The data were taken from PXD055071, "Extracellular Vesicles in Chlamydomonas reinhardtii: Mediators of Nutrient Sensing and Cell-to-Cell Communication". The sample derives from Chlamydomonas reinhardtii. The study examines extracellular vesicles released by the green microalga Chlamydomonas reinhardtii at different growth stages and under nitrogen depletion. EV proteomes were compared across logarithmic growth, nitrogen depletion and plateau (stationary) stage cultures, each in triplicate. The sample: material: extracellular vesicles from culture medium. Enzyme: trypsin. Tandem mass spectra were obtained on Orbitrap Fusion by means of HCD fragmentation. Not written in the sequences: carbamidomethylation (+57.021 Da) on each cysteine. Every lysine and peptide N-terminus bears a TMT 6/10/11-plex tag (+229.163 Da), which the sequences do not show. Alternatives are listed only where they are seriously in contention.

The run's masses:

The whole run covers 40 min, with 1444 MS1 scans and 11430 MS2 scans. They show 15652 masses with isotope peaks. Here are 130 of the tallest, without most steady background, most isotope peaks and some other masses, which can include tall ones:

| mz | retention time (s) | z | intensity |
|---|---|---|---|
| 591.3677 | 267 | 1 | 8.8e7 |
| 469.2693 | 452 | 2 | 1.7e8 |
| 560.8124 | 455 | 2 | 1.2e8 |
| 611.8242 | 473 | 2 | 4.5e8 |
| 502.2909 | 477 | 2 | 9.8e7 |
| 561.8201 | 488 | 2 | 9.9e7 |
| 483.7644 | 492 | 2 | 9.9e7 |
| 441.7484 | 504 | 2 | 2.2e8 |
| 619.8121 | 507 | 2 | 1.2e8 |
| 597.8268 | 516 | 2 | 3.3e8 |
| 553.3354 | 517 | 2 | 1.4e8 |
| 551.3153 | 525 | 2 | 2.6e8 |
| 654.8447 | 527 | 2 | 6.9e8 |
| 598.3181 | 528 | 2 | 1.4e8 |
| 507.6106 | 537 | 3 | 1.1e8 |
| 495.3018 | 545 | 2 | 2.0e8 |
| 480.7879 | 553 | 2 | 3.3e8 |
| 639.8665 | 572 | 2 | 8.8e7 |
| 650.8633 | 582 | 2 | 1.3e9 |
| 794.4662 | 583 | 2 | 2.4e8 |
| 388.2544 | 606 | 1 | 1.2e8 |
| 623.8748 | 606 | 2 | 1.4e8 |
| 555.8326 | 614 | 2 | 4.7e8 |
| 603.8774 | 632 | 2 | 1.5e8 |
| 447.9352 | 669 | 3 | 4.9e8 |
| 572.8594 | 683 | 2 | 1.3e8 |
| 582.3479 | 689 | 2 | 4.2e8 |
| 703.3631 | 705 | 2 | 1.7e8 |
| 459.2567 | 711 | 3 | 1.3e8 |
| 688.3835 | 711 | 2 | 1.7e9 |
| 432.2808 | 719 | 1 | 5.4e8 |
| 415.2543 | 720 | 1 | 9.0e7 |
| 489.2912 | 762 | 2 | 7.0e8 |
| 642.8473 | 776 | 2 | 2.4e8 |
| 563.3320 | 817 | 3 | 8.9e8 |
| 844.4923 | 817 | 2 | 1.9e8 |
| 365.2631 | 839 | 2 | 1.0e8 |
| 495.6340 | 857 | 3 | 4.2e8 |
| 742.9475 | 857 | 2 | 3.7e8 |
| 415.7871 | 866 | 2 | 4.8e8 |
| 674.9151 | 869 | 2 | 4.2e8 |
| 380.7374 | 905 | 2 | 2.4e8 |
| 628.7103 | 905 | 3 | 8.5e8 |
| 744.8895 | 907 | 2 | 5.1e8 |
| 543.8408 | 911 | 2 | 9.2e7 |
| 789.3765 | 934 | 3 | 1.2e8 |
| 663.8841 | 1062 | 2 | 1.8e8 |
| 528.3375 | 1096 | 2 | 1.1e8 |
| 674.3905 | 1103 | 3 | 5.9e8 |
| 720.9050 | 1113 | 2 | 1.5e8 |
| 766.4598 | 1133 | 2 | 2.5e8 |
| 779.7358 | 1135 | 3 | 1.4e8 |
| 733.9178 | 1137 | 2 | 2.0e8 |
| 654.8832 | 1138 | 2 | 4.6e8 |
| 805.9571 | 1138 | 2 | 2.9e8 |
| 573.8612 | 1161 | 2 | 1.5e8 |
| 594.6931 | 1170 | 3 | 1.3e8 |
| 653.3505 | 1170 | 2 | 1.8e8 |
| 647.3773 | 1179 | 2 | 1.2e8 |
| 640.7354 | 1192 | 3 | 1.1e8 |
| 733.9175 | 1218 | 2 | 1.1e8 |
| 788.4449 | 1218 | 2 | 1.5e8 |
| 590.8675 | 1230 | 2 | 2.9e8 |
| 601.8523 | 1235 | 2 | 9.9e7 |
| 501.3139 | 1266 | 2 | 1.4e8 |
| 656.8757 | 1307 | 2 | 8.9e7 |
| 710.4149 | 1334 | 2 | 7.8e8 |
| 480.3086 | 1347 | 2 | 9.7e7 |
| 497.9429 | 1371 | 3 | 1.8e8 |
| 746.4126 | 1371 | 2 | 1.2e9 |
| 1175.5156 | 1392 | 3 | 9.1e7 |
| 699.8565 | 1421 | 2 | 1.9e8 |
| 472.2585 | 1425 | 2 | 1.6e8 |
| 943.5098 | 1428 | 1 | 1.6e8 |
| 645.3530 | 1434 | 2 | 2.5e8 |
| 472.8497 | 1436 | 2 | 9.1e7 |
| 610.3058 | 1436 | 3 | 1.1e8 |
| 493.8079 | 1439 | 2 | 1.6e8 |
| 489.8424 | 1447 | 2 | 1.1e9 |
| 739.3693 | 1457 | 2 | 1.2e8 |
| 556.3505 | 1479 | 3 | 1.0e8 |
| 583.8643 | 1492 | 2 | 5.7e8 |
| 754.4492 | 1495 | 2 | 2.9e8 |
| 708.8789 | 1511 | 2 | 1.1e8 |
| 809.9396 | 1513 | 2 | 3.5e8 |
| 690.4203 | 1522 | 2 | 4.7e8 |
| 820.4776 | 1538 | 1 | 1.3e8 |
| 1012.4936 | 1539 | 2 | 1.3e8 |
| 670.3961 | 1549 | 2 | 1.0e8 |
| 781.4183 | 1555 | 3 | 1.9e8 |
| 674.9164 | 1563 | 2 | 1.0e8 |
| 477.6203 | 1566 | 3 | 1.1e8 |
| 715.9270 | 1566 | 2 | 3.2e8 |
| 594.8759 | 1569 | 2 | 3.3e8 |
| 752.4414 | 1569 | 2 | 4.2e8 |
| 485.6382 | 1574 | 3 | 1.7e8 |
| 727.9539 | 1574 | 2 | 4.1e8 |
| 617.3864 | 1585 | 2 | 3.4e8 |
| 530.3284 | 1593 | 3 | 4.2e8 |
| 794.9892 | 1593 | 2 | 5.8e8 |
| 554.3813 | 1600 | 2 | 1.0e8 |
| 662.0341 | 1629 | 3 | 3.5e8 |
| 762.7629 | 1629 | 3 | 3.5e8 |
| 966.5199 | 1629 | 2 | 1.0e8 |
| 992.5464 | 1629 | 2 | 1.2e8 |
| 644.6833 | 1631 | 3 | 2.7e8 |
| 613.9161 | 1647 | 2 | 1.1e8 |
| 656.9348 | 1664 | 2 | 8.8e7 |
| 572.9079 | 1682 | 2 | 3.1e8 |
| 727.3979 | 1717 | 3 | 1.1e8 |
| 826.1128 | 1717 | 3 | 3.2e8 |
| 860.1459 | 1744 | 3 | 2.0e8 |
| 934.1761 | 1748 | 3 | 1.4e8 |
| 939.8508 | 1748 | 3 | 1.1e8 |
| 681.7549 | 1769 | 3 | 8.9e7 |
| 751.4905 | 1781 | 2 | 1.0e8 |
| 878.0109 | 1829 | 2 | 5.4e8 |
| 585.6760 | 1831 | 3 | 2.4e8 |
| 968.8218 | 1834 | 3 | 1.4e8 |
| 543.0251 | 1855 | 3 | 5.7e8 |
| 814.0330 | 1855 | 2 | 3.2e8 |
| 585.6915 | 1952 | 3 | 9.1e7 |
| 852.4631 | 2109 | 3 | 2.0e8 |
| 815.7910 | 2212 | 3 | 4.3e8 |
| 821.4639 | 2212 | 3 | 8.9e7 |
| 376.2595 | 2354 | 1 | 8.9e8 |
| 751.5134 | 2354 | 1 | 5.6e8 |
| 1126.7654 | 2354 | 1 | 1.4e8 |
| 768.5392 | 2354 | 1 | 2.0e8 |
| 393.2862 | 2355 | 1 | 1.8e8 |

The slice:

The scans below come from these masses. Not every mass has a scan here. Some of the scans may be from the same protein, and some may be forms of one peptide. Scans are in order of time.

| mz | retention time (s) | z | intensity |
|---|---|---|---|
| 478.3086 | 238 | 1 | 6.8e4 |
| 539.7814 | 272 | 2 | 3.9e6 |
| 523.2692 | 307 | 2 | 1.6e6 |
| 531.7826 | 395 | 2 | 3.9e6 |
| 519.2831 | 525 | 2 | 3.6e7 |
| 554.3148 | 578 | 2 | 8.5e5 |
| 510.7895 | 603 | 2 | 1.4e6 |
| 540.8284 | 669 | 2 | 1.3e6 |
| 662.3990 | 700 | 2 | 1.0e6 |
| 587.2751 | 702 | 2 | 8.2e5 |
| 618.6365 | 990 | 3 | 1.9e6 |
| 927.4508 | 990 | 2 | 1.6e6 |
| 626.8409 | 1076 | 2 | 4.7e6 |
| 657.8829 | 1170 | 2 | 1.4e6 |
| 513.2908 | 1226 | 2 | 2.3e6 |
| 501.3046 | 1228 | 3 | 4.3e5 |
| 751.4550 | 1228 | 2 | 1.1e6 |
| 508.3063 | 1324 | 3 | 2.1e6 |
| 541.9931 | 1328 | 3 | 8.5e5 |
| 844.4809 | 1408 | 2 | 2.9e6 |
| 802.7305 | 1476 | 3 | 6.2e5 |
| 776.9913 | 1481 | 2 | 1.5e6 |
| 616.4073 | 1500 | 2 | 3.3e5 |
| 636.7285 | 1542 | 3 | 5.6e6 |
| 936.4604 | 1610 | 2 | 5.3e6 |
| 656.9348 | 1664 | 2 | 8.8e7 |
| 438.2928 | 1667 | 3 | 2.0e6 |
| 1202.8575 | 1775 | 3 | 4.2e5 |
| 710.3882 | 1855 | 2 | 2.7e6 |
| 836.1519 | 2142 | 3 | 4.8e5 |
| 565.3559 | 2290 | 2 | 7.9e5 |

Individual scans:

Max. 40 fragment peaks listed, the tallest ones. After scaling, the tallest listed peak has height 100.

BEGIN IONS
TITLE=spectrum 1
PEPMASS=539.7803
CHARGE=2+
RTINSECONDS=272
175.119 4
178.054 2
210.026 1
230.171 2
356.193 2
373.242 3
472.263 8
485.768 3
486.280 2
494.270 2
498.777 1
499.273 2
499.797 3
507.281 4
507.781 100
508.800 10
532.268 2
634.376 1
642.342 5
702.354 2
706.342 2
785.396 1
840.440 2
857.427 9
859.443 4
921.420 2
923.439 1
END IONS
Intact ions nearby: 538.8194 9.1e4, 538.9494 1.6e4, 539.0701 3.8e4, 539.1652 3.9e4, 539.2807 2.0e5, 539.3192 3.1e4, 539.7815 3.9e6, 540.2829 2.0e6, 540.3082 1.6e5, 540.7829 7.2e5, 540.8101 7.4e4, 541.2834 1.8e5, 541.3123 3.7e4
Peptide: M[+15.9949]NTNPTR (strong)
Ions assigned: {"175.119": "y1", "702.354": "y6", "706.342": "b4", "356.193": "y3-NH3", "642.342": "b4-CH4SO", "785.396": "b5-H2O", "840.440": "b6-CH4SO", "507.781": "precursor-CH4SO 2+", "230.171": "cleaved tag"}

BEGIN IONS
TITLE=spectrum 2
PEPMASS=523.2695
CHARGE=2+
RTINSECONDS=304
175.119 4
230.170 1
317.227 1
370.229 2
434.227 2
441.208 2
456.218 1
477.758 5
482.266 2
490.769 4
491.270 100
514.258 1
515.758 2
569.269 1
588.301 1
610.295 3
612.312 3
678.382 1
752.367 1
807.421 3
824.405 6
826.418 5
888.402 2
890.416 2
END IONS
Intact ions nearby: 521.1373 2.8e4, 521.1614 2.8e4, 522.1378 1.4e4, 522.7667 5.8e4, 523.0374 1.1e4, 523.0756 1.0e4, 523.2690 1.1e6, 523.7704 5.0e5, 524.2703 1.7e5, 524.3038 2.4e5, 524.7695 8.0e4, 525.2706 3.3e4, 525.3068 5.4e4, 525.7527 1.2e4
Peptide: GM[+15.9949]PGPGER (moderate)
Ions assigned: {"175.119": "y1", "612.312": "y6", "434.227": "b2", "588.301": "b4", "441.208": "y4-NH3", "370.229": "b2-CH4SO", "678.382": "b6-CH4SO", "807.421": "b7-CH4SO", "491.270": "precursor-CH4SO 2+", "514.258": "precursor-H2O 2+", "230.170": "cleaved tag"}

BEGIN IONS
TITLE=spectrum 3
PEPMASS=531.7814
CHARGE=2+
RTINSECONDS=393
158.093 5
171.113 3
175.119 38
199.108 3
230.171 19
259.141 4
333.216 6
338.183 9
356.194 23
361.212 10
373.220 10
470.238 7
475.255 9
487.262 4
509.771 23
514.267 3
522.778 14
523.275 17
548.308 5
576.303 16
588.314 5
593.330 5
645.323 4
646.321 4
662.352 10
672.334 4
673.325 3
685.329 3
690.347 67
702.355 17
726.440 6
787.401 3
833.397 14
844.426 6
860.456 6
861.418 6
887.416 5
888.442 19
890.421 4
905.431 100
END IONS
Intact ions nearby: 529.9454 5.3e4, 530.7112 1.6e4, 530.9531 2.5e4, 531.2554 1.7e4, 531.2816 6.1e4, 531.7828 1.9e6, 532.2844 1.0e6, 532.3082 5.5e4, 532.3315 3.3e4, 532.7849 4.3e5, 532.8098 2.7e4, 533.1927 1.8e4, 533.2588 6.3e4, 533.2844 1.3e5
Compared with scan 1, this peptide measures about 16.00 Da lighter. The peaks in common include scan 1's y1 and y6. Moved by the same mass: scan 1's b4 to 690.347.
Peptide: MNTNPTR (very strong)
Ions assigned: {"175.119": "y1", "373.220": "y3", "487.262": "y4", "588.314": "y5", "702.355": "y6", "361.212": "b1", "475.255": "b2", "576.303": "b3", "690.347": "b4", "787.401": "b5", "888.442": "b6", "158.093": "y1-NH3", "259.141": "y2-NH3", "356.194": "y3-NH3", "470.238": "y4-NH3", "685.329": "y6-NH3", "672.334": "b4-H2O", "673.325": "b4-NH3", "333.216": "a1", "548.308": "a3", "662.352": "a4", "860.456": "a6", "522.778": "precursor-H2O 2+", "523.275": "precursor-NH3 2+", "171.113": "internal PT-CO", "199.108": "internal PT", "230.171": "cleaved tag"}

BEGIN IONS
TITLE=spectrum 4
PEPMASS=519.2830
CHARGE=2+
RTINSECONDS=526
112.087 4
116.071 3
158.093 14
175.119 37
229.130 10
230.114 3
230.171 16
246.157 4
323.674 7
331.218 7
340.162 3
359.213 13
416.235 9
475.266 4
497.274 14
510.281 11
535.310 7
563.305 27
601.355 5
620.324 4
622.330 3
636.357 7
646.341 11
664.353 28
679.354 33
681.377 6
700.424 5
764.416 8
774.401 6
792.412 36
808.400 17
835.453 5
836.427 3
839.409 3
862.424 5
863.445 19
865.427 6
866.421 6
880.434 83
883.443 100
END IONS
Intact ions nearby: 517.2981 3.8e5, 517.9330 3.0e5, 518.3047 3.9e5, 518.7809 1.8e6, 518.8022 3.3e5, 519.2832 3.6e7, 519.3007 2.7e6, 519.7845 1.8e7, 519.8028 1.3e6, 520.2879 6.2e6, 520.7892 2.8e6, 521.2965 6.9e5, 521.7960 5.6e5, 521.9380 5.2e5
Peptide: EGFTQAR (very strong)
Ions assigned: {"175.119": "y1", "246.157": "y2", "475.266": "y4", "622.330": "y5", "679.354": "y6", "359.213": "b1", "416.235": "b2", "563.305": "b3", "664.353": "b4", "792.412": "b5", "863.445": "b6", "158.093": "y1-NH3", "229.130": "y2-NH3", "646.341": "b4-H2O", "774.401": "b5-H2O", "331.218": "a1", "535.310": "a3", "636.357": "a4", "764.416": "a5", "835.453": "a6", "510.281": "precursor-H2O 2+", "230.114": "internal TQ", "112.087": "imm. R-NH3", "230.171": "cleaved tag"}

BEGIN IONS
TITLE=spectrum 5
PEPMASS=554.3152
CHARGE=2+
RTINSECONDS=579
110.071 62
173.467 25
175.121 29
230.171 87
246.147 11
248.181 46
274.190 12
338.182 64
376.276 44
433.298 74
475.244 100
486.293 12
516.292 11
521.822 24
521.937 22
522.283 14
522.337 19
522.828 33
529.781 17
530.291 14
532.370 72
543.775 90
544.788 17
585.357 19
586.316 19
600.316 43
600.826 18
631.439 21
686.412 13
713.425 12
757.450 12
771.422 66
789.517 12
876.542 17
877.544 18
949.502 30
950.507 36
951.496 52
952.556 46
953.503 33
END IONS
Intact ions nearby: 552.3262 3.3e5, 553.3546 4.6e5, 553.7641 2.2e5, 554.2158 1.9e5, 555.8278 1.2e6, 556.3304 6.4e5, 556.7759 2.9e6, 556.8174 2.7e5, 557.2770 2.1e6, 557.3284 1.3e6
Peptide: not identified

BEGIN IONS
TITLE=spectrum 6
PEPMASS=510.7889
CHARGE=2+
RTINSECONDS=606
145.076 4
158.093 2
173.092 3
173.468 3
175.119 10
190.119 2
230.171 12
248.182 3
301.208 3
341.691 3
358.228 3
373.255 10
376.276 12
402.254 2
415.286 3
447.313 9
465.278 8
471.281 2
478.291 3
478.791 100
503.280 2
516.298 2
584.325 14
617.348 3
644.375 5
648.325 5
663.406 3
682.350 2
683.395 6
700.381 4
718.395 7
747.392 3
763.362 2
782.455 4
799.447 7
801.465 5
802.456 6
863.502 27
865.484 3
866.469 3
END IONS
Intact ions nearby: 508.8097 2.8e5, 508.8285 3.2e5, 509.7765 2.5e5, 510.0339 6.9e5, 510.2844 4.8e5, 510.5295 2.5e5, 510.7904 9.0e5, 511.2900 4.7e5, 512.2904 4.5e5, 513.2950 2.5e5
Peptide: M[+15.9949]GVDVVR (moderate)
Ions assigned: {"175.119": "y1", "373.255": "y3", "644.375": "y6", "648.325": "b4", "747.392": "b5", "158.093": "y1-NH3", "584.325": "b4-CH4SO", "683.395": "b5-CH4SO", "478.791": "precursor-CH4SO 2+", "230.171": "cleaved tag"}

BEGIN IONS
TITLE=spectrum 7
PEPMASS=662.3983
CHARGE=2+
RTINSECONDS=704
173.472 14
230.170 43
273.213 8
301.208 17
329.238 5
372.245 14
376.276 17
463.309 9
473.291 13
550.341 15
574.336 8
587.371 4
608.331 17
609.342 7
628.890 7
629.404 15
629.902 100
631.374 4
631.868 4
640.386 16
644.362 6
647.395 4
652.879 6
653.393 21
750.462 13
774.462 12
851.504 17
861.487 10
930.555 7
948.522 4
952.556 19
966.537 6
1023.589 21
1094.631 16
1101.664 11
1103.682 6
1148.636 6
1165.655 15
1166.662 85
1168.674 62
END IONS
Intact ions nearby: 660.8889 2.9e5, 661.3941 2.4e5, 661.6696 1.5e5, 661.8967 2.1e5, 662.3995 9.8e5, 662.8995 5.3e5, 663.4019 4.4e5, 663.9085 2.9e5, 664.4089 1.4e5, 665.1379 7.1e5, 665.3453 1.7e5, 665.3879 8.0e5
Peptide: AATTSLSSK (very strong)
Ions assigned: {"376.276": "y1", "463.309": "y2", "550.341": "y3", "750.462": "y5", "851.504": "y6", "952.556": "y7", "1023.589": "y8", "301.208": "b1", "372.245": "b2", "473.291": "b3", "574.336": "b4", "774.462": "b6", "861.487": "b7", "948.522": "b8", "273.213": "a1", "653.393": "precursor-H2O 2+", "230.170": "cleaved tag"}

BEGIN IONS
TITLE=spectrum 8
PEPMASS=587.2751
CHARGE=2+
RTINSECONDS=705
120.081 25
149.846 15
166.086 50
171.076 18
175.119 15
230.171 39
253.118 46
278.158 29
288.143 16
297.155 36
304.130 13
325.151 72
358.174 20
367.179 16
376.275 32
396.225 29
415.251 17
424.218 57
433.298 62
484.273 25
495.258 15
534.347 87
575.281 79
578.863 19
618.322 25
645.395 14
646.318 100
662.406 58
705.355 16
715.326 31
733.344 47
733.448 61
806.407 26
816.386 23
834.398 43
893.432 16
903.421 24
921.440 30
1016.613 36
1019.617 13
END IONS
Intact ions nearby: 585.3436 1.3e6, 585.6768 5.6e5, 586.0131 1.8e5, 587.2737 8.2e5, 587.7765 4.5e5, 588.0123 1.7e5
Peptide: AGGCASTSSF (very strong)
Ions assigned: {"166.086": "y1", "253.118": "y2", "415.251": "b3", "575.281": "b4", "646.318": "b5", "733.344": "b6", "834.398": "b7", "816.386": "b7-H2O", "903.421": "b8-H2O", "618.322": "a5", "705.355": "a6", "806.407": "a7", "120.081": "imm. F", "230.171": "cleaved tag"}

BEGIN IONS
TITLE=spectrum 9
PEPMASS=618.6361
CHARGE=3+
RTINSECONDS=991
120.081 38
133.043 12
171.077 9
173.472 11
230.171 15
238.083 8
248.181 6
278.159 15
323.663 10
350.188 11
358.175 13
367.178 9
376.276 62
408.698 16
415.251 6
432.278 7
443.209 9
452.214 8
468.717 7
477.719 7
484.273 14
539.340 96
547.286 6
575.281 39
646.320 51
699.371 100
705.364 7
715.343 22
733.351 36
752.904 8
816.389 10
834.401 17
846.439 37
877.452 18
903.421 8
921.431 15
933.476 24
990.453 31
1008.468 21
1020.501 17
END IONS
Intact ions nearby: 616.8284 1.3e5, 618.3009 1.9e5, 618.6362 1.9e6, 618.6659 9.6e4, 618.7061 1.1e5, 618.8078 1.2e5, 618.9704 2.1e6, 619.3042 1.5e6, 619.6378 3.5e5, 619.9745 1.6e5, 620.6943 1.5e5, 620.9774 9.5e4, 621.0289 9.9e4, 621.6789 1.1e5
Against scan 8, this peptide measures about 680.35 Da heavier. The peaks in common include scan 8's b3, b4, b5, b6 and b7. Moved by the same mass: that scan's y1 to 846.439 (y4 here), y2 to 933.476 (y5 here).
Peptide: AGGCASTSSFCYK (very strong)
Ions assigned: {"376.276": "y1", "539.340": "y2", "699.371": "y3", "350.188": "y3 2+", "846.439": "y4", "933.476": "y5", "1020.501": "y6", "415.251": "b3", "575.281": "b4", "646.320": "b5", "733.351": "b6", "834.401": "b7", "921.431": "b8", "1008.468": "b9", "715.343": "b6-H2O", "816.389": "b7-H2O", "903.421": "b8-H2O", "990.453": "b9-H2O", "547.286": "a4", "120.081": "imm. F", "133.043": "imm. C(cam)", "230.171": "cleaved tag"}

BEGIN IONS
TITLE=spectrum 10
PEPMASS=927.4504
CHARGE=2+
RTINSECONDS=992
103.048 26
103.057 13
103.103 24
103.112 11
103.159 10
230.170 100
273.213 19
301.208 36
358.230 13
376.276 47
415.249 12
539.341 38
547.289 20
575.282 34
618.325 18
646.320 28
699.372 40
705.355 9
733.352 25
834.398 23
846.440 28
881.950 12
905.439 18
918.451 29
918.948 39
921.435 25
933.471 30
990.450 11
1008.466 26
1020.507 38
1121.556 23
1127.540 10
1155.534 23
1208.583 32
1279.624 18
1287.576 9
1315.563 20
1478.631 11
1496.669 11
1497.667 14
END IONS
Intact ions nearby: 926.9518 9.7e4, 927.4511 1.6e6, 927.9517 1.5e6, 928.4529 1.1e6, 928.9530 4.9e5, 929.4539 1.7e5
Same neutral mass as scan 9, in a different charge state and at about the same time. Recurring here: that scan's b8, b9, y1, y2, y3, y4, y5 and y6.
Peptide: AGGCASTSSFCYK (very strong)
Ions assigned: {"376.276": "y1", "539.341": "y2", "699.372": "y3", "846.440": "y4", "933.471": "y5", "1020.507": "y6", "1121.556": "y7", "1208.583": "y8", "1279.624": "y9", "1496.669": "y11", "301.208": "b1", "358.230": "b2", "415.249": "b3", "575.282": "b4", "646.320": "b5", "733.352": "b6", "834.398": "b7", "921.435": "b8", "1008.466": "b9", "1155.534": "b10", "1315.563": "b11", "1478.631": "b12", "990.450": "b9-H2O", "273.213": "a1", "547.289": "a4", "618.325": "a5", "705.355": "a6", "1127.540": "a10", "1287.576": "a11", "918.451": "precursor-H2O 2+", "918.948": "precursor-NH3 2+", "230.170": "cleaved tag", "1497.667": "y11 13C"}

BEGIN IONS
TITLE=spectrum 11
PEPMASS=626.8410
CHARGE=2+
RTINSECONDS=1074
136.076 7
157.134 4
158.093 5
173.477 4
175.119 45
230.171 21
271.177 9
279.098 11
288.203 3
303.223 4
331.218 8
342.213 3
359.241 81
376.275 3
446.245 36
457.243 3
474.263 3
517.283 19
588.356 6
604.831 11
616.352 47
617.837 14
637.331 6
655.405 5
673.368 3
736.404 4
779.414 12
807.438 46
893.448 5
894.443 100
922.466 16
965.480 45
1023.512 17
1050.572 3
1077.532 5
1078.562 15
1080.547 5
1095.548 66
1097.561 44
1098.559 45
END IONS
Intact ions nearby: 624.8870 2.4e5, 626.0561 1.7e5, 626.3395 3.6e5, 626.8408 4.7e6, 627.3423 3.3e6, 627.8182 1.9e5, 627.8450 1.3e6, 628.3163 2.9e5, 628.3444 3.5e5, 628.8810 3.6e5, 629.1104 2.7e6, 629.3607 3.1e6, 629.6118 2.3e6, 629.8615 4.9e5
Peptide: TDAVYDAIR (very strong)
Ions assigned: {"175.119": "y1", "288.203": "y2", "359.241": "y3", "474.263": "y4", "637.331": "y5", "736.404": "y6", "807.438": "y7", "922.466": "y8", "331.218": "b1", "446.245": "b2", "517.283": "b3", "616.352": "b4", "779.414": "b5", "894.443": "b6", "965.480": "b7", "1078.562": "b8", "158.093": "y1-NH3", "271.177": "y2-NH3", "342.213": "y3-NH3", "457.243": "y4-NH3", "303.223": "a1", "588.356": "a4", "1050.572": "a8", "617.837": "precursor-H2O 2+", "279.098": "internal YD", "136.076": "imm. Y", "230.171": "cleaved tag"}

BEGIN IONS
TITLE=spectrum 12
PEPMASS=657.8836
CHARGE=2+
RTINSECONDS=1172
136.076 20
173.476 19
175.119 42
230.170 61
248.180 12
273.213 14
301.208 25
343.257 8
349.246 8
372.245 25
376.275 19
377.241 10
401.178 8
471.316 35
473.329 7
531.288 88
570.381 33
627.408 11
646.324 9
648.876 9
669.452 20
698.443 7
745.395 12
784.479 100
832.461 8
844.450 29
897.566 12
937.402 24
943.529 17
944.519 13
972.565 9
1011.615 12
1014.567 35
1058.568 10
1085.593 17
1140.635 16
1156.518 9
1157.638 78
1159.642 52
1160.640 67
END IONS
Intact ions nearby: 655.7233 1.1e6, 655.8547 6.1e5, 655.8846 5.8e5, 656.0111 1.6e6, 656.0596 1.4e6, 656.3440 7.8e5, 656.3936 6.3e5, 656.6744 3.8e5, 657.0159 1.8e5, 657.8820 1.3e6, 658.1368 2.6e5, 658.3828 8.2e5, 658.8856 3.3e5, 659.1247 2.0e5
Peptide: AAVVVDLNER (very strong)
Ions assigned: {"175.119": "y1", "531.288": "y4", "646.324": "y5", "745.395": "y6", "844.450": "y7", "943.529": "y8", "1014.567": "y9", "301.208": "b1", "372.245": "b2", "471.316": "b3", "570.381": "b4", "669.452": "b5", "784.479": "b6", "897.566": "b7", "1011.615": "b8", "1140.635": "b9", "401.178": "y3-NH3", "273.213": "a1", "648.876": "precursor-H2O 2+", "230.170": "cleaved tag"}

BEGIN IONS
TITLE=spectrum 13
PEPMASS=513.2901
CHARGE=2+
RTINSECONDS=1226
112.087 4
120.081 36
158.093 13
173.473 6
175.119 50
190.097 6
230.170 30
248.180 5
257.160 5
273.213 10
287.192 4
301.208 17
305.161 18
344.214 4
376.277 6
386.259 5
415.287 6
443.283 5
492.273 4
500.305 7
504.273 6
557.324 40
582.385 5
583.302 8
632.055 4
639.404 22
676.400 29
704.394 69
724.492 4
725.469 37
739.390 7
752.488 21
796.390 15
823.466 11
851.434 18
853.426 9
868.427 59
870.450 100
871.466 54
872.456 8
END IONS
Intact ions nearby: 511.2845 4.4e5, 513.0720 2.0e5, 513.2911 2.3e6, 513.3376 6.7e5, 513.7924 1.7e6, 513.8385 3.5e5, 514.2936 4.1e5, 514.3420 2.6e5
Peptide: GGVGGFFR (very strong)
Ions assigned: {"175.119": "y1", "583.302": "y5", "739.390": "y7", "287.192": "b1", "344.214": "b2", "443.283": "b3", "500.305": "b4", "557.324": "b5", "704.394": "b6", "158.093": "y1-NH3", "305.161": "y2-NH3", "415.287": "a3", "676.400": "a6", "112.087": "imm. R-NH3", "120.081": "imm. F", "230.170": "cleaved tag"}

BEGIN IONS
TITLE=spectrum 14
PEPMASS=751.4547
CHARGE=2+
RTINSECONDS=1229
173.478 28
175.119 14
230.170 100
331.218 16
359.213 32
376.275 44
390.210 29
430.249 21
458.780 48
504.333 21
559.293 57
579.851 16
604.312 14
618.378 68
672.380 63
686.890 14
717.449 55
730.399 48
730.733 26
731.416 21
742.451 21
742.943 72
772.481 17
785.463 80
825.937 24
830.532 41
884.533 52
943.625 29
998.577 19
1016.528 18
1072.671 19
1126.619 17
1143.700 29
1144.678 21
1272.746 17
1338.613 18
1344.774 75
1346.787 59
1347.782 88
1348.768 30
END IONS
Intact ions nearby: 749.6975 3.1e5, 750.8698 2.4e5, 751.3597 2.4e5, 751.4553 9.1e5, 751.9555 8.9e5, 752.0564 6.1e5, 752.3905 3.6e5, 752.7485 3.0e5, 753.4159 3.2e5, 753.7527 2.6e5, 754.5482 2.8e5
Peptide: EAELLVNQK (very strong)
Ions assigned: {"376.275": "y1", "504.333": "y2", "618.378": "y3", "717.449": "y4", "830.532": "y5", "943.625": "y6", "1072.671": "y7", "1143.700": "y8", "359.213": "b1", "430.249": "b2", "559.293": "b3", "672.380": "b4", "785.463": "b5", "884.533": "b6", "998.577": "b7", "1126.619": "b8", "331.218": "a1", "742.451": "precursor-H2O 2+", "742.943": "precursor-NH3 2+", "230.170": "cleaved tag"}

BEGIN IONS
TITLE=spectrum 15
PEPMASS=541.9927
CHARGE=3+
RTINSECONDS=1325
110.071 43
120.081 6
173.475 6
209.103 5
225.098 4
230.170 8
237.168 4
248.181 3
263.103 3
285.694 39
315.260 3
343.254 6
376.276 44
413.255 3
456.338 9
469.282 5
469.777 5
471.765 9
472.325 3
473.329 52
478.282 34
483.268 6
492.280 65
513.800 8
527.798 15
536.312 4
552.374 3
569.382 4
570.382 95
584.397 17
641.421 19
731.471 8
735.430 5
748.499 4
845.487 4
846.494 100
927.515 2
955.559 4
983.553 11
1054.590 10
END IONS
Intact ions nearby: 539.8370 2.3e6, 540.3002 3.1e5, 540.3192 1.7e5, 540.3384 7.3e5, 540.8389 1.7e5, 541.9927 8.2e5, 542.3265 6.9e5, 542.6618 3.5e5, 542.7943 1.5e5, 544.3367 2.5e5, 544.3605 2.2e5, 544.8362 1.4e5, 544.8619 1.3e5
Peptide: IIQFDHAPPK (very strong)
Ions assigned: {"376.276": "y1", "473.329": "y2", "237.168": "y2 2+", "570.382": "y3", "285.694": "y3 2+", "641.421": "y4", "343.254": "b1", "456.338": "b2", "584.397": "b3", "731.471": "b4", "846.494": "b5", "983.553": "b6", "492.280": "b6 2+", "1054.590": "b7", "527.798": "b7 2+", "552.374": "y3-H2O", "315.260": "a1", "955.559": "a6", "536.312": "precursor-NH3 3+", "209.103": "internal HA", "263.103": "internal FD", "110.071": "imm. H", "120.081": "imm. F", "230.170": "cleaved tag"}

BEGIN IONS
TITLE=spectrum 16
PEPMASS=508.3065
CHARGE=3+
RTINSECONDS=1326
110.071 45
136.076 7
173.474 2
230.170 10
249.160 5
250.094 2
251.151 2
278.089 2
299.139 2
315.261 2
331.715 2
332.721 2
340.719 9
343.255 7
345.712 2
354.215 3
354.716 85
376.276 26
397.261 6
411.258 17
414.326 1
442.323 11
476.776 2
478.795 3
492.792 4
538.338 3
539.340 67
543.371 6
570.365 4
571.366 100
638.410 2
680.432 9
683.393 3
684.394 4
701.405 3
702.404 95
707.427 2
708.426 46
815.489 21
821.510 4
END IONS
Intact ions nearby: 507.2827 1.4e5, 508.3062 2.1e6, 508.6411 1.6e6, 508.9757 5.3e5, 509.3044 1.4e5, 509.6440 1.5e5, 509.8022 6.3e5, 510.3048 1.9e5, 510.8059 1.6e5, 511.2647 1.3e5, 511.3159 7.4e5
Peptide: LVEHLYYK (very strong)
Ions assigned: {"376.276": "y1", "539.340": "y2", "702.404": "y3", "815.489": "y4", "476.776": "y5 2+", "343.255": "b1", "442.323": "b2", "571.366": "b3", "708.426": "b4", "354.716": "b4 2+", "821.510": "b5", "411.258": "b5 2+", "492.792": "b6 2+", "684.394": "y3-H2O", "345.712": "b4-H2O 2+", "315.261": "a1", "414.326": "a2", "543.371": "a3", "680.432": "a4", "251.151": "internal HL", "110.071": "imm. H", "136.076": "imm. Y", "230.170": "cleaved tag"}

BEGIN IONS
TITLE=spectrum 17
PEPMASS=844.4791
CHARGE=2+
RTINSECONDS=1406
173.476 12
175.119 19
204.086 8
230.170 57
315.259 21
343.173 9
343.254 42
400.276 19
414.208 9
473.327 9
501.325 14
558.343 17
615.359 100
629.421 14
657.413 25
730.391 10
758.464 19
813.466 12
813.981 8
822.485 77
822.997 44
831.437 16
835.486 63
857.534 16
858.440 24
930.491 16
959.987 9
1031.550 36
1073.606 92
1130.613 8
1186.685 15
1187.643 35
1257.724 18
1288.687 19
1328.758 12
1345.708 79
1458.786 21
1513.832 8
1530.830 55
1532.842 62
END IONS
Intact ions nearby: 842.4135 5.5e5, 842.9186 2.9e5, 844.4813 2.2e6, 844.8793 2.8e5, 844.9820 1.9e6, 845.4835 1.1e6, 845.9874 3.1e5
Peptide: LGTGVTVTDIAAGGAR (very strong)
Ions assigned: {"175.119": "y1", "615.359": "y7", "730.391": "y8", "831.437": "y9", "930.491": "y10", "1031.550": "y11", "1130.613": "y12", "1187.643": "y13", "1288.687": "y14", "1345.708": "y15", "343.254": "b1", "400.276": "b2", "501.325": "b3", "558.343": "b4", "657.413": "b5", "758.464": "b6", "857.534": "b7", "1073.606": "b9", "1186.685": "b10", "1257.724": "b11", "1328.758": "b12", "1513.832": "b15", "343.173": "y4-NH3", "414.208": "y5-NH3", "315.259": "a1", "473.327": "a3", "629.421": "a5", "835.486": "precursor-H2O 2+", "230.170": "cleaved tag"}

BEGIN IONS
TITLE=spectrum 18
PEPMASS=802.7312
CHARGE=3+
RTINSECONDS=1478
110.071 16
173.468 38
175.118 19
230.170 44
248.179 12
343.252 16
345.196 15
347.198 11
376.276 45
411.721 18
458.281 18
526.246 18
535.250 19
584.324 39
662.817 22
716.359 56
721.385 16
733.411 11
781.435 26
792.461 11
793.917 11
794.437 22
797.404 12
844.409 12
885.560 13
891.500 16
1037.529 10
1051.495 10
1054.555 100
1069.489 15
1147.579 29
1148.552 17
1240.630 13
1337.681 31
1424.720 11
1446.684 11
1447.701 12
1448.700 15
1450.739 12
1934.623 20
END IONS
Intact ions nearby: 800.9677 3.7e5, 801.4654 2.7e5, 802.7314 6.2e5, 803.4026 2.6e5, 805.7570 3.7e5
Peptide: DPAAHTCSPWPLQPLDESR (very strong)
Ions assigned: {"175.118": "y1", "716.359": "y6", "844.409": "y7", "1054.555": "y9", "1240.630": "y10", "1337.681": "y11", "1424.720": "y12", "345.196": "b1", "584.324": "b4", "721.385": "b5", "411.721": "b6 2+", "1069.489": "b8", "535.250": "b8 2+", "1037.529": "y9-NH3", "1051.495": "b8-H2O", "526.246": "b8-H2O 2+", "1148.552": "b9-H2O", "110.071": "imm. H", "230.170": "cleaved tag"}

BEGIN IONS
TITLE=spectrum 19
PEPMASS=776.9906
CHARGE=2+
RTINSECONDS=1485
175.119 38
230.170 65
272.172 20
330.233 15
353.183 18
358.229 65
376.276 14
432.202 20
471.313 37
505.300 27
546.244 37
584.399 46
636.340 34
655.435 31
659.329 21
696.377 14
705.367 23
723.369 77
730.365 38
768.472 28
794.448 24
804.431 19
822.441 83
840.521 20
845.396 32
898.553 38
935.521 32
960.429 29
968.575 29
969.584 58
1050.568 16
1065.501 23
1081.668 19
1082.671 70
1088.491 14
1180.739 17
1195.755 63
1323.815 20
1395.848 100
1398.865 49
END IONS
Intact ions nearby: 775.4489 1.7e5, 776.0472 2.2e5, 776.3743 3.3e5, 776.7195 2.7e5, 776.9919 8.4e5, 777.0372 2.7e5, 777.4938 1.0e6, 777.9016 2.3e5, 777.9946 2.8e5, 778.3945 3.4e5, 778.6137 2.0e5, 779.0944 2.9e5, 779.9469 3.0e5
Peptide: QILAGQQIVVVR (very strong)
Ions assigned: {"175.119": "y1", "898.553": "y8", "969.584": "y9", "1082.671": "y10", "1195.755": "y11", "358.229": "b1", "471.313": "b2", "584.399": "b3", "655.435": "b4", "840.521": "b6", "968.575": "b7", "1081.668": "b8", "1180.739": "b9", "330.233": "a1", "768.472": "precursor-NH3 2+", "230.170": "cleaved tag"}

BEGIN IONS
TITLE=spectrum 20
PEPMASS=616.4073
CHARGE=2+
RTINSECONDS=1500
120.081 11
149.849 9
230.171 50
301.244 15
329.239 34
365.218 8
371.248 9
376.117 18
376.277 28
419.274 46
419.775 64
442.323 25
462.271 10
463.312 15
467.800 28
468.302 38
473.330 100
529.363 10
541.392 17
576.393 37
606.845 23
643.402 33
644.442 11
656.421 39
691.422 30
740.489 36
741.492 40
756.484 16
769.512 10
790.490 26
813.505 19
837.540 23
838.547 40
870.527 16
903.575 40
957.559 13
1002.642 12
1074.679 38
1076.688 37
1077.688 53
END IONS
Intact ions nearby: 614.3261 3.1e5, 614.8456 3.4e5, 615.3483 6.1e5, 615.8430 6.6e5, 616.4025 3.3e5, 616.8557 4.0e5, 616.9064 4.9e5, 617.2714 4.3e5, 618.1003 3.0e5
Peptide: VLVDISK (very strong)
Ions assigned: {"376.277": "y1", "463.312": "y2", "576.393": "y3", "691.422": "y4", "790.490": "y5", "903.575": "y6", "329.239": "b1", "442.323": "b2", "541.392": "b3", "656.421": "b4", "769.512": "b5", "301.244": "a1", "230.171": "cleaved tag"}

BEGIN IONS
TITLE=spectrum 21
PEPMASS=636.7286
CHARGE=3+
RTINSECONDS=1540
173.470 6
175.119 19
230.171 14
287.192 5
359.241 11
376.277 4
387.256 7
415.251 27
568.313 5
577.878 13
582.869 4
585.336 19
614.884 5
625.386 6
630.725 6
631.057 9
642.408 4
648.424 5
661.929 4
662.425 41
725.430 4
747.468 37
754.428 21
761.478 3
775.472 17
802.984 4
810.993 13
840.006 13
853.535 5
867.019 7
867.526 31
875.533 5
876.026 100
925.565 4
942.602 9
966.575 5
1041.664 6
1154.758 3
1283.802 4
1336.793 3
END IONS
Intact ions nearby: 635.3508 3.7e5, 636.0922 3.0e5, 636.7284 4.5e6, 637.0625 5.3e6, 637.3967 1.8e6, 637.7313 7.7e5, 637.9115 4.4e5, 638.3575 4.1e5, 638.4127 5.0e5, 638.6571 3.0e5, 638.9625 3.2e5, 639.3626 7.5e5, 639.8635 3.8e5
Peptide: GQPLELVKPEALR (very strong)
Ions assigned: {"175.119": "y1", "359.241": "y3", "585.336": "y5", "942.602": "y6", "1041.664": "y7", "1154.758": "y8", "577.878": "y8 2+", "1283.802": "y9", "747.468": "y11 2+", "287.192": "b1", "415.251": "b2", "625.386": "b4", "754.428": "b5", "966.575": "b7", "662.425": "b8 2+", "775.472": "b10 2+", "810.993": "b11 2+", "568.313": "y5-NH3", "925.565": "y6-NH3", "802.984": "y12-NH3 2+", "387.256": "a2", "630.725": "precursor-H2O 3+", "631.057": "precursor-NH3 3+", "230.171": "cleaved tag"}

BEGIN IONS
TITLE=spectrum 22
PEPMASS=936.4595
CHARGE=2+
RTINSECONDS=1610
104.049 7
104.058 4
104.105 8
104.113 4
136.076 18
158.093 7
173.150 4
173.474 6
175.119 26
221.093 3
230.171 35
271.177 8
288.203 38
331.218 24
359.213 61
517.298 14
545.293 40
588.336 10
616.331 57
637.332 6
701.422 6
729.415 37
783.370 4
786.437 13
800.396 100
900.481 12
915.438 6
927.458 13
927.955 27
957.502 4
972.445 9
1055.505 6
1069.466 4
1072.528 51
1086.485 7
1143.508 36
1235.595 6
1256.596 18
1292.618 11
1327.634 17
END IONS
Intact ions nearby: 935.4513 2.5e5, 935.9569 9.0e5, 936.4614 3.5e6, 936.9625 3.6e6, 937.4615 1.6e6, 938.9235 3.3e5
Peptide: EWALGNGDYGYELR (very strong)
Ions assigned: {"175.119": "y1", "288.203": "y2", "637.332": "y5", "800.396": "y6", "972.445": "y8", "1086.485": "y9", "1143.508": "y10", "1256.596": "y11", "1327.634": "y12", "359.213": "b1", "545.293": "b2", "616.331": "b3", "729.415": "b4", "786.437": "b5", "900.481": "b6", "957.502": "b7", "1072.528": "b8", "1235.595": "b9", "1292.618": "b10", "158.093": "y1-NH3", "271.177": "y2-NH3", "783.370": "y6-NH3", "1069.466": "y9-NH3", "1055.505": "b8-NH3", "331.218": "a1", "517.298": "a2", "588.336": "a3", "701.422": "a4", "927.458": "precursor-H2O 2+", "927.955": "precursor-NH3 2+", "221.093": "internal YG", "136.076": "imm. Y", "230.171": "cleaved tag"}

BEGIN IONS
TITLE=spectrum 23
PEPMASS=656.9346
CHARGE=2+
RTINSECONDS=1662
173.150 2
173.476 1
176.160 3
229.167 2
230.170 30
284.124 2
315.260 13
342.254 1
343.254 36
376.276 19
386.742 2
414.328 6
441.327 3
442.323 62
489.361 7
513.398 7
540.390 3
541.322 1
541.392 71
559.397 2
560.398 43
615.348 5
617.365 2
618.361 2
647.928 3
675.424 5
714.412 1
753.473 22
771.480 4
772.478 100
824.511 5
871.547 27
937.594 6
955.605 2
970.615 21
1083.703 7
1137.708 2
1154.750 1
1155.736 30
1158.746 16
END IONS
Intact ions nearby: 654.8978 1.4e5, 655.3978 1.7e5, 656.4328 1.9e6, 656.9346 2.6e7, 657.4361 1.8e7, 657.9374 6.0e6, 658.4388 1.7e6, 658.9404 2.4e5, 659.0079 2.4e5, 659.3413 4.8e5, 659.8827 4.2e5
Peptide: LVVPDALK (very strong)
Ions assigned: {"376.276": "y1", "489.361": "y2", "560.398": "y3", "675.424": "y4", "772.478": "y5", "386.742": "y5 2+", "871.547": "y6", "970.615": "y7", "343.254": "b1", "442.323": "b2", "541.392": "b3", "753.473": "b5", "824.511": "b6", "937.594": "b7", "315.260": "a1", "414.328": "a2", "513.398": "a3", "647.928": "precursor-H2O 2+", "284.124": "internal PDA", "230.170": "cleaved tag"}

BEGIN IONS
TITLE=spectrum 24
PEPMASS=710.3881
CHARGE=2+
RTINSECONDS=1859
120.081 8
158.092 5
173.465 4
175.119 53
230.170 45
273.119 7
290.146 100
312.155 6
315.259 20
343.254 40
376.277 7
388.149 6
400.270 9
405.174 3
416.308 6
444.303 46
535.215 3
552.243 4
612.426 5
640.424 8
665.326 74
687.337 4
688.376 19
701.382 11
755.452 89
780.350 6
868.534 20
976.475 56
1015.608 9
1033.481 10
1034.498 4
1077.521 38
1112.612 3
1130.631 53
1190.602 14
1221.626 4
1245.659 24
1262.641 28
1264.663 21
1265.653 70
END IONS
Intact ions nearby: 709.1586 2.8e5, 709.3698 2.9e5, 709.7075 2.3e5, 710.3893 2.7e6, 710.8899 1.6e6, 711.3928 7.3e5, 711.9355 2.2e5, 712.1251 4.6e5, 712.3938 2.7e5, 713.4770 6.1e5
Peptide: LTPVDLFDDR (very strong)
Ions assigned: {"175.119": "y1", "290.146": "y2", "405.174": "y3", "552.243": "y4", "665.326": "y5", "780.350": "y6", "976.475": "y8", "1077.521": "y9", "343.254": "b1", "444.303": "b2", "640.424": "b4", "755.452": "b5", "868.534": "b6", "1015.608": "b7", "1130.631": "b8", "1245.659": "b9", "158.092": "y1-NH3", "273.119": "y2-NH3", "388.149": "y3-NH3", "535.215": "y4-NH3", "1112.612": "b8-H2O", "315.259": "a1", "416.308": "a2", "612.426": "a4", "701.382": "precursor-H2O 2+", "312.155": "internal PVD", "687.337": "internal PVDLFD", "120.081": "imm. F", "230.170": "cleaved tag"}

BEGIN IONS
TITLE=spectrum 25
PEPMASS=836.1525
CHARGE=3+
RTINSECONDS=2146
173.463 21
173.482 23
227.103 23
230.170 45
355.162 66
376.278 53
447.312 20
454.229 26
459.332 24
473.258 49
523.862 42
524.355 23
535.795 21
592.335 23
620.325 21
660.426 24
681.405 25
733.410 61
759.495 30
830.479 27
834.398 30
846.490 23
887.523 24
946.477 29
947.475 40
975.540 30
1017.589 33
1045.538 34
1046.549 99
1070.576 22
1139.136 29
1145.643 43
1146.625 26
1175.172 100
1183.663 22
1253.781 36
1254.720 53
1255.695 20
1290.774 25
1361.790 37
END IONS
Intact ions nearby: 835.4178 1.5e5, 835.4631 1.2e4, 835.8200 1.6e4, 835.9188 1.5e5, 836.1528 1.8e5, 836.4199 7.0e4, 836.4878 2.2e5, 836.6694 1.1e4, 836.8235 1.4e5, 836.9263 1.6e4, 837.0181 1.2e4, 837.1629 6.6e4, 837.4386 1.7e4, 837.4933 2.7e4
Peptide: GADFIIEAVAEDEALKK (very strong)
Ions assigned: {"376.278": "y1", "459.332": "y4 2+", "523.862": "y5 2+", "1290.774": "y7", "1361.790": "y8", "681.405": "y8 2+", "887.523": "y12 2+", "1017.589": "y14 2+", "473.258": "b3", "620.325": "b4", "733.410": "b5", "846.490": "b6", "975.540": "b7", "1145.643": "b9", "830.479": "precursor-NH3 3+", "230.170": "cleaved tag"}

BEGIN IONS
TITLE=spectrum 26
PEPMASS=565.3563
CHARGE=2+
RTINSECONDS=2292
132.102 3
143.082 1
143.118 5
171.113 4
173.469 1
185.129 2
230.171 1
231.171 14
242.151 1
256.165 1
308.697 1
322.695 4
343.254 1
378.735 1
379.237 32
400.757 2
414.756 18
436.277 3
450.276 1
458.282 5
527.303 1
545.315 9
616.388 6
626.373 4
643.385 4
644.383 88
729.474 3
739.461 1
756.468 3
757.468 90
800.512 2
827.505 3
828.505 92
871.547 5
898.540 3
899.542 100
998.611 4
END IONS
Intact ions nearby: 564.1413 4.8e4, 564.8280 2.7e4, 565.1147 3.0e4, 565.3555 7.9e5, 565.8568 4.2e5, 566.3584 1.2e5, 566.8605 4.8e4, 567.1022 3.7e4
Peptide: LDSVLAAVL (very strong)
Ions assigned: {"132.102": "y1", "231.171": "y2", "343.254": "b1", "458.282": "b2", "545.315": "b3", "644.383": "b4", "757.468": "b5", "828.505": "b6", "899.542": "b7", "998.611": "b8", "527.303": "b3-H2O", "626.373": "b4-H2O", "739.461": "b5-H2O", "616.388": "a4", "729.474": "a5", "800.512": "a6", "871.547": "a7", "143.082": "internal AA", "143.118": "internal AV-CO", "171.113": "internal AV", "185.129": "internal LA", "242.151": "internal AAV", "256.165": "internal LAA", "230.171": "cleaved tag"}

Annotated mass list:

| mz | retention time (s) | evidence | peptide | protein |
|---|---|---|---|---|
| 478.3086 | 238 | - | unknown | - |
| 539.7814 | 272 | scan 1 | M[+15.9949]NTNPTR | 60S ribosomal protein L13a (A0A2K3D4X3) |
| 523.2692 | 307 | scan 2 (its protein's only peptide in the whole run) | GM[+15.9949]PGPGER (uncertain) | Peptidase C1A papain C-terminal domain-containing protein (A0A2K3E5G0), if the peptide is right (rests on one peptide) |
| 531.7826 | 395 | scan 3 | MNTNPTR | 60S ribosomal protein L13a (A0A2K3D4X3) |
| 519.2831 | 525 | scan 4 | EGFTQAR | PSBQ |
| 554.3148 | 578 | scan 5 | unknown | - |
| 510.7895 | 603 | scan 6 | M[+15.9949]GVDVVR (uncertain) | CCT-beta (A0A2K3DG23), if the peptide is right |
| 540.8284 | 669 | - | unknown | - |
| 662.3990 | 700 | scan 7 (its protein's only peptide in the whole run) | AATTSLSSK | T-complex protein 1 subunit delta (A0A2K3DSK9) (rests on one peptide) |
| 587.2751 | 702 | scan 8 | AGGCASTSSF | Pherophorin domain-containing protein (A0A2K3DB82) |
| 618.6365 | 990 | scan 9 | AGGCASTSSFCYK | Pherophorin domain-containing protein (A0A2K3DB82) |
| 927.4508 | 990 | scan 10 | AGGCASTSSFCYK | Pherophorin domain-containing protein (A0A2K3DB82) |
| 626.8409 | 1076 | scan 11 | TDAVYDAIR | Eukaryotic translation initiation factor 3 subunit C (A0A2K3DTD5) |
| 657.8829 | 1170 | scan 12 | AAVVVDLNER | Eukaryotic translation initiation factor 3 subunit C (A0A2K3DTD5) |
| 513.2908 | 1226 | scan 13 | GGVGGFFR | Uncharacterized protein (A0A2K3E1T9) |
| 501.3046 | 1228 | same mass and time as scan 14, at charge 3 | EAELLVNQK | CCT-beta (A0A2K3DG23) |
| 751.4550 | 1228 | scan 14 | EAELLVNQK | CCT-beta (A0A2K3DG23) |
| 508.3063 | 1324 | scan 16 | LVEHLYYK | Eukaryotic translation initiation factor 3 subunit C (A0A2K3DTD5) |
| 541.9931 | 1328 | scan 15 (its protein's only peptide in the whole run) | IIQFDHAPPK | Serine/threonine-protein phosphatase (A0A2K3DE67) (rests on one peptide) |
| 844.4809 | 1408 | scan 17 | LGTGVTVTDIAAGGAR | Uncharacterized protein (A0A2K3E1T9) |
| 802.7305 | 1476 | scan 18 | DPAAHTCSPWPLQPLDESR | Uncharacterized protein (A0A2K3E1T9) |
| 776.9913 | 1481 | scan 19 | QILAGQQIVVVR | 60S ribosomal protein L13a (A0A2K3D4X3) |
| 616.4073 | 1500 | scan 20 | VLVDISK | CCT-beta (A0A2K3DG23) |
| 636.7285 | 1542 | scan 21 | GQPLELVKPEALR | Small ribosomal subunit protein uS9c (A8HSU7) |
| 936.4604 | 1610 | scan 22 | EWALGNGDYGYELR | Pherophorin domain-containing protein (A0A2K3DB82) |
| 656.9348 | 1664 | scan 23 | LVVPDALK | 60S ribosomal protein L13a (A0A2K3D4X3) |
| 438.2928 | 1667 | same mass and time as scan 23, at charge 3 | LVVPDALK | 60S ribosomal protein L13a (A0A2K3D4X3) |
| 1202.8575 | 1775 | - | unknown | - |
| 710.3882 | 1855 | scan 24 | LTPVDLFDDR | PSBQ |
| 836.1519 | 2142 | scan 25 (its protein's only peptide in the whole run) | GADFIIEAVAEDEALKK | 3-hydroxybutyryl-CoA dehydrogenase (A0A2K3D509) (rests on one peptide) |
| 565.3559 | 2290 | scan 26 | LDSVLAAVL | PSBQ |

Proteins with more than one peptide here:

- Scans 1, 3, 19 and 23: 3 peptides of 60S ribosomal protein L13a (CHLRE_12g532550v5, A0A2K3D4X3). These scans cover residues 12-23, 48-54 and 104-111 of its 173 residues.
- Scans 4, 24 and 26: 3 peptides of Oxygen-evolving enhancer protein 3, chloroplastic (PSBQ, P12852). These scans cover residues 52-61, 85-91 and 191-199 of its 199 residues.
- Scans 8, 9, 10 and 22: 3 peptides of Pherophorin domain-containing protein (CHLRE_10g451752v5, A0A2K3DB82). These scans cover residues 131-144 and 521-533 of its 553 residues.
- Scans 11, 12 and 16: 3 peptides of Eukaryotic translation initiation factor 3 subunit C (CHLRE_04g217550v5, A0A2K3DTD5). These scans cover residues 423-439 and 808-817 of its 1198 residues.
- Scans 13, 17 and 18: 3 peptides of Uncharacterized protein (CHLRE_02g095125v5, A0A2K3E1T9). These scans cover residues 424-439, 1149-1167 and 1427-1434 of its 1902 residues.
- Scans 14 and 20: 2 peptides of CCT-beta (CHLRE_09g416750v5, A0A2K3DG23). These scans cover residues 79-85 and 108-116 of its 526 residues. Scan 6 may belong here too.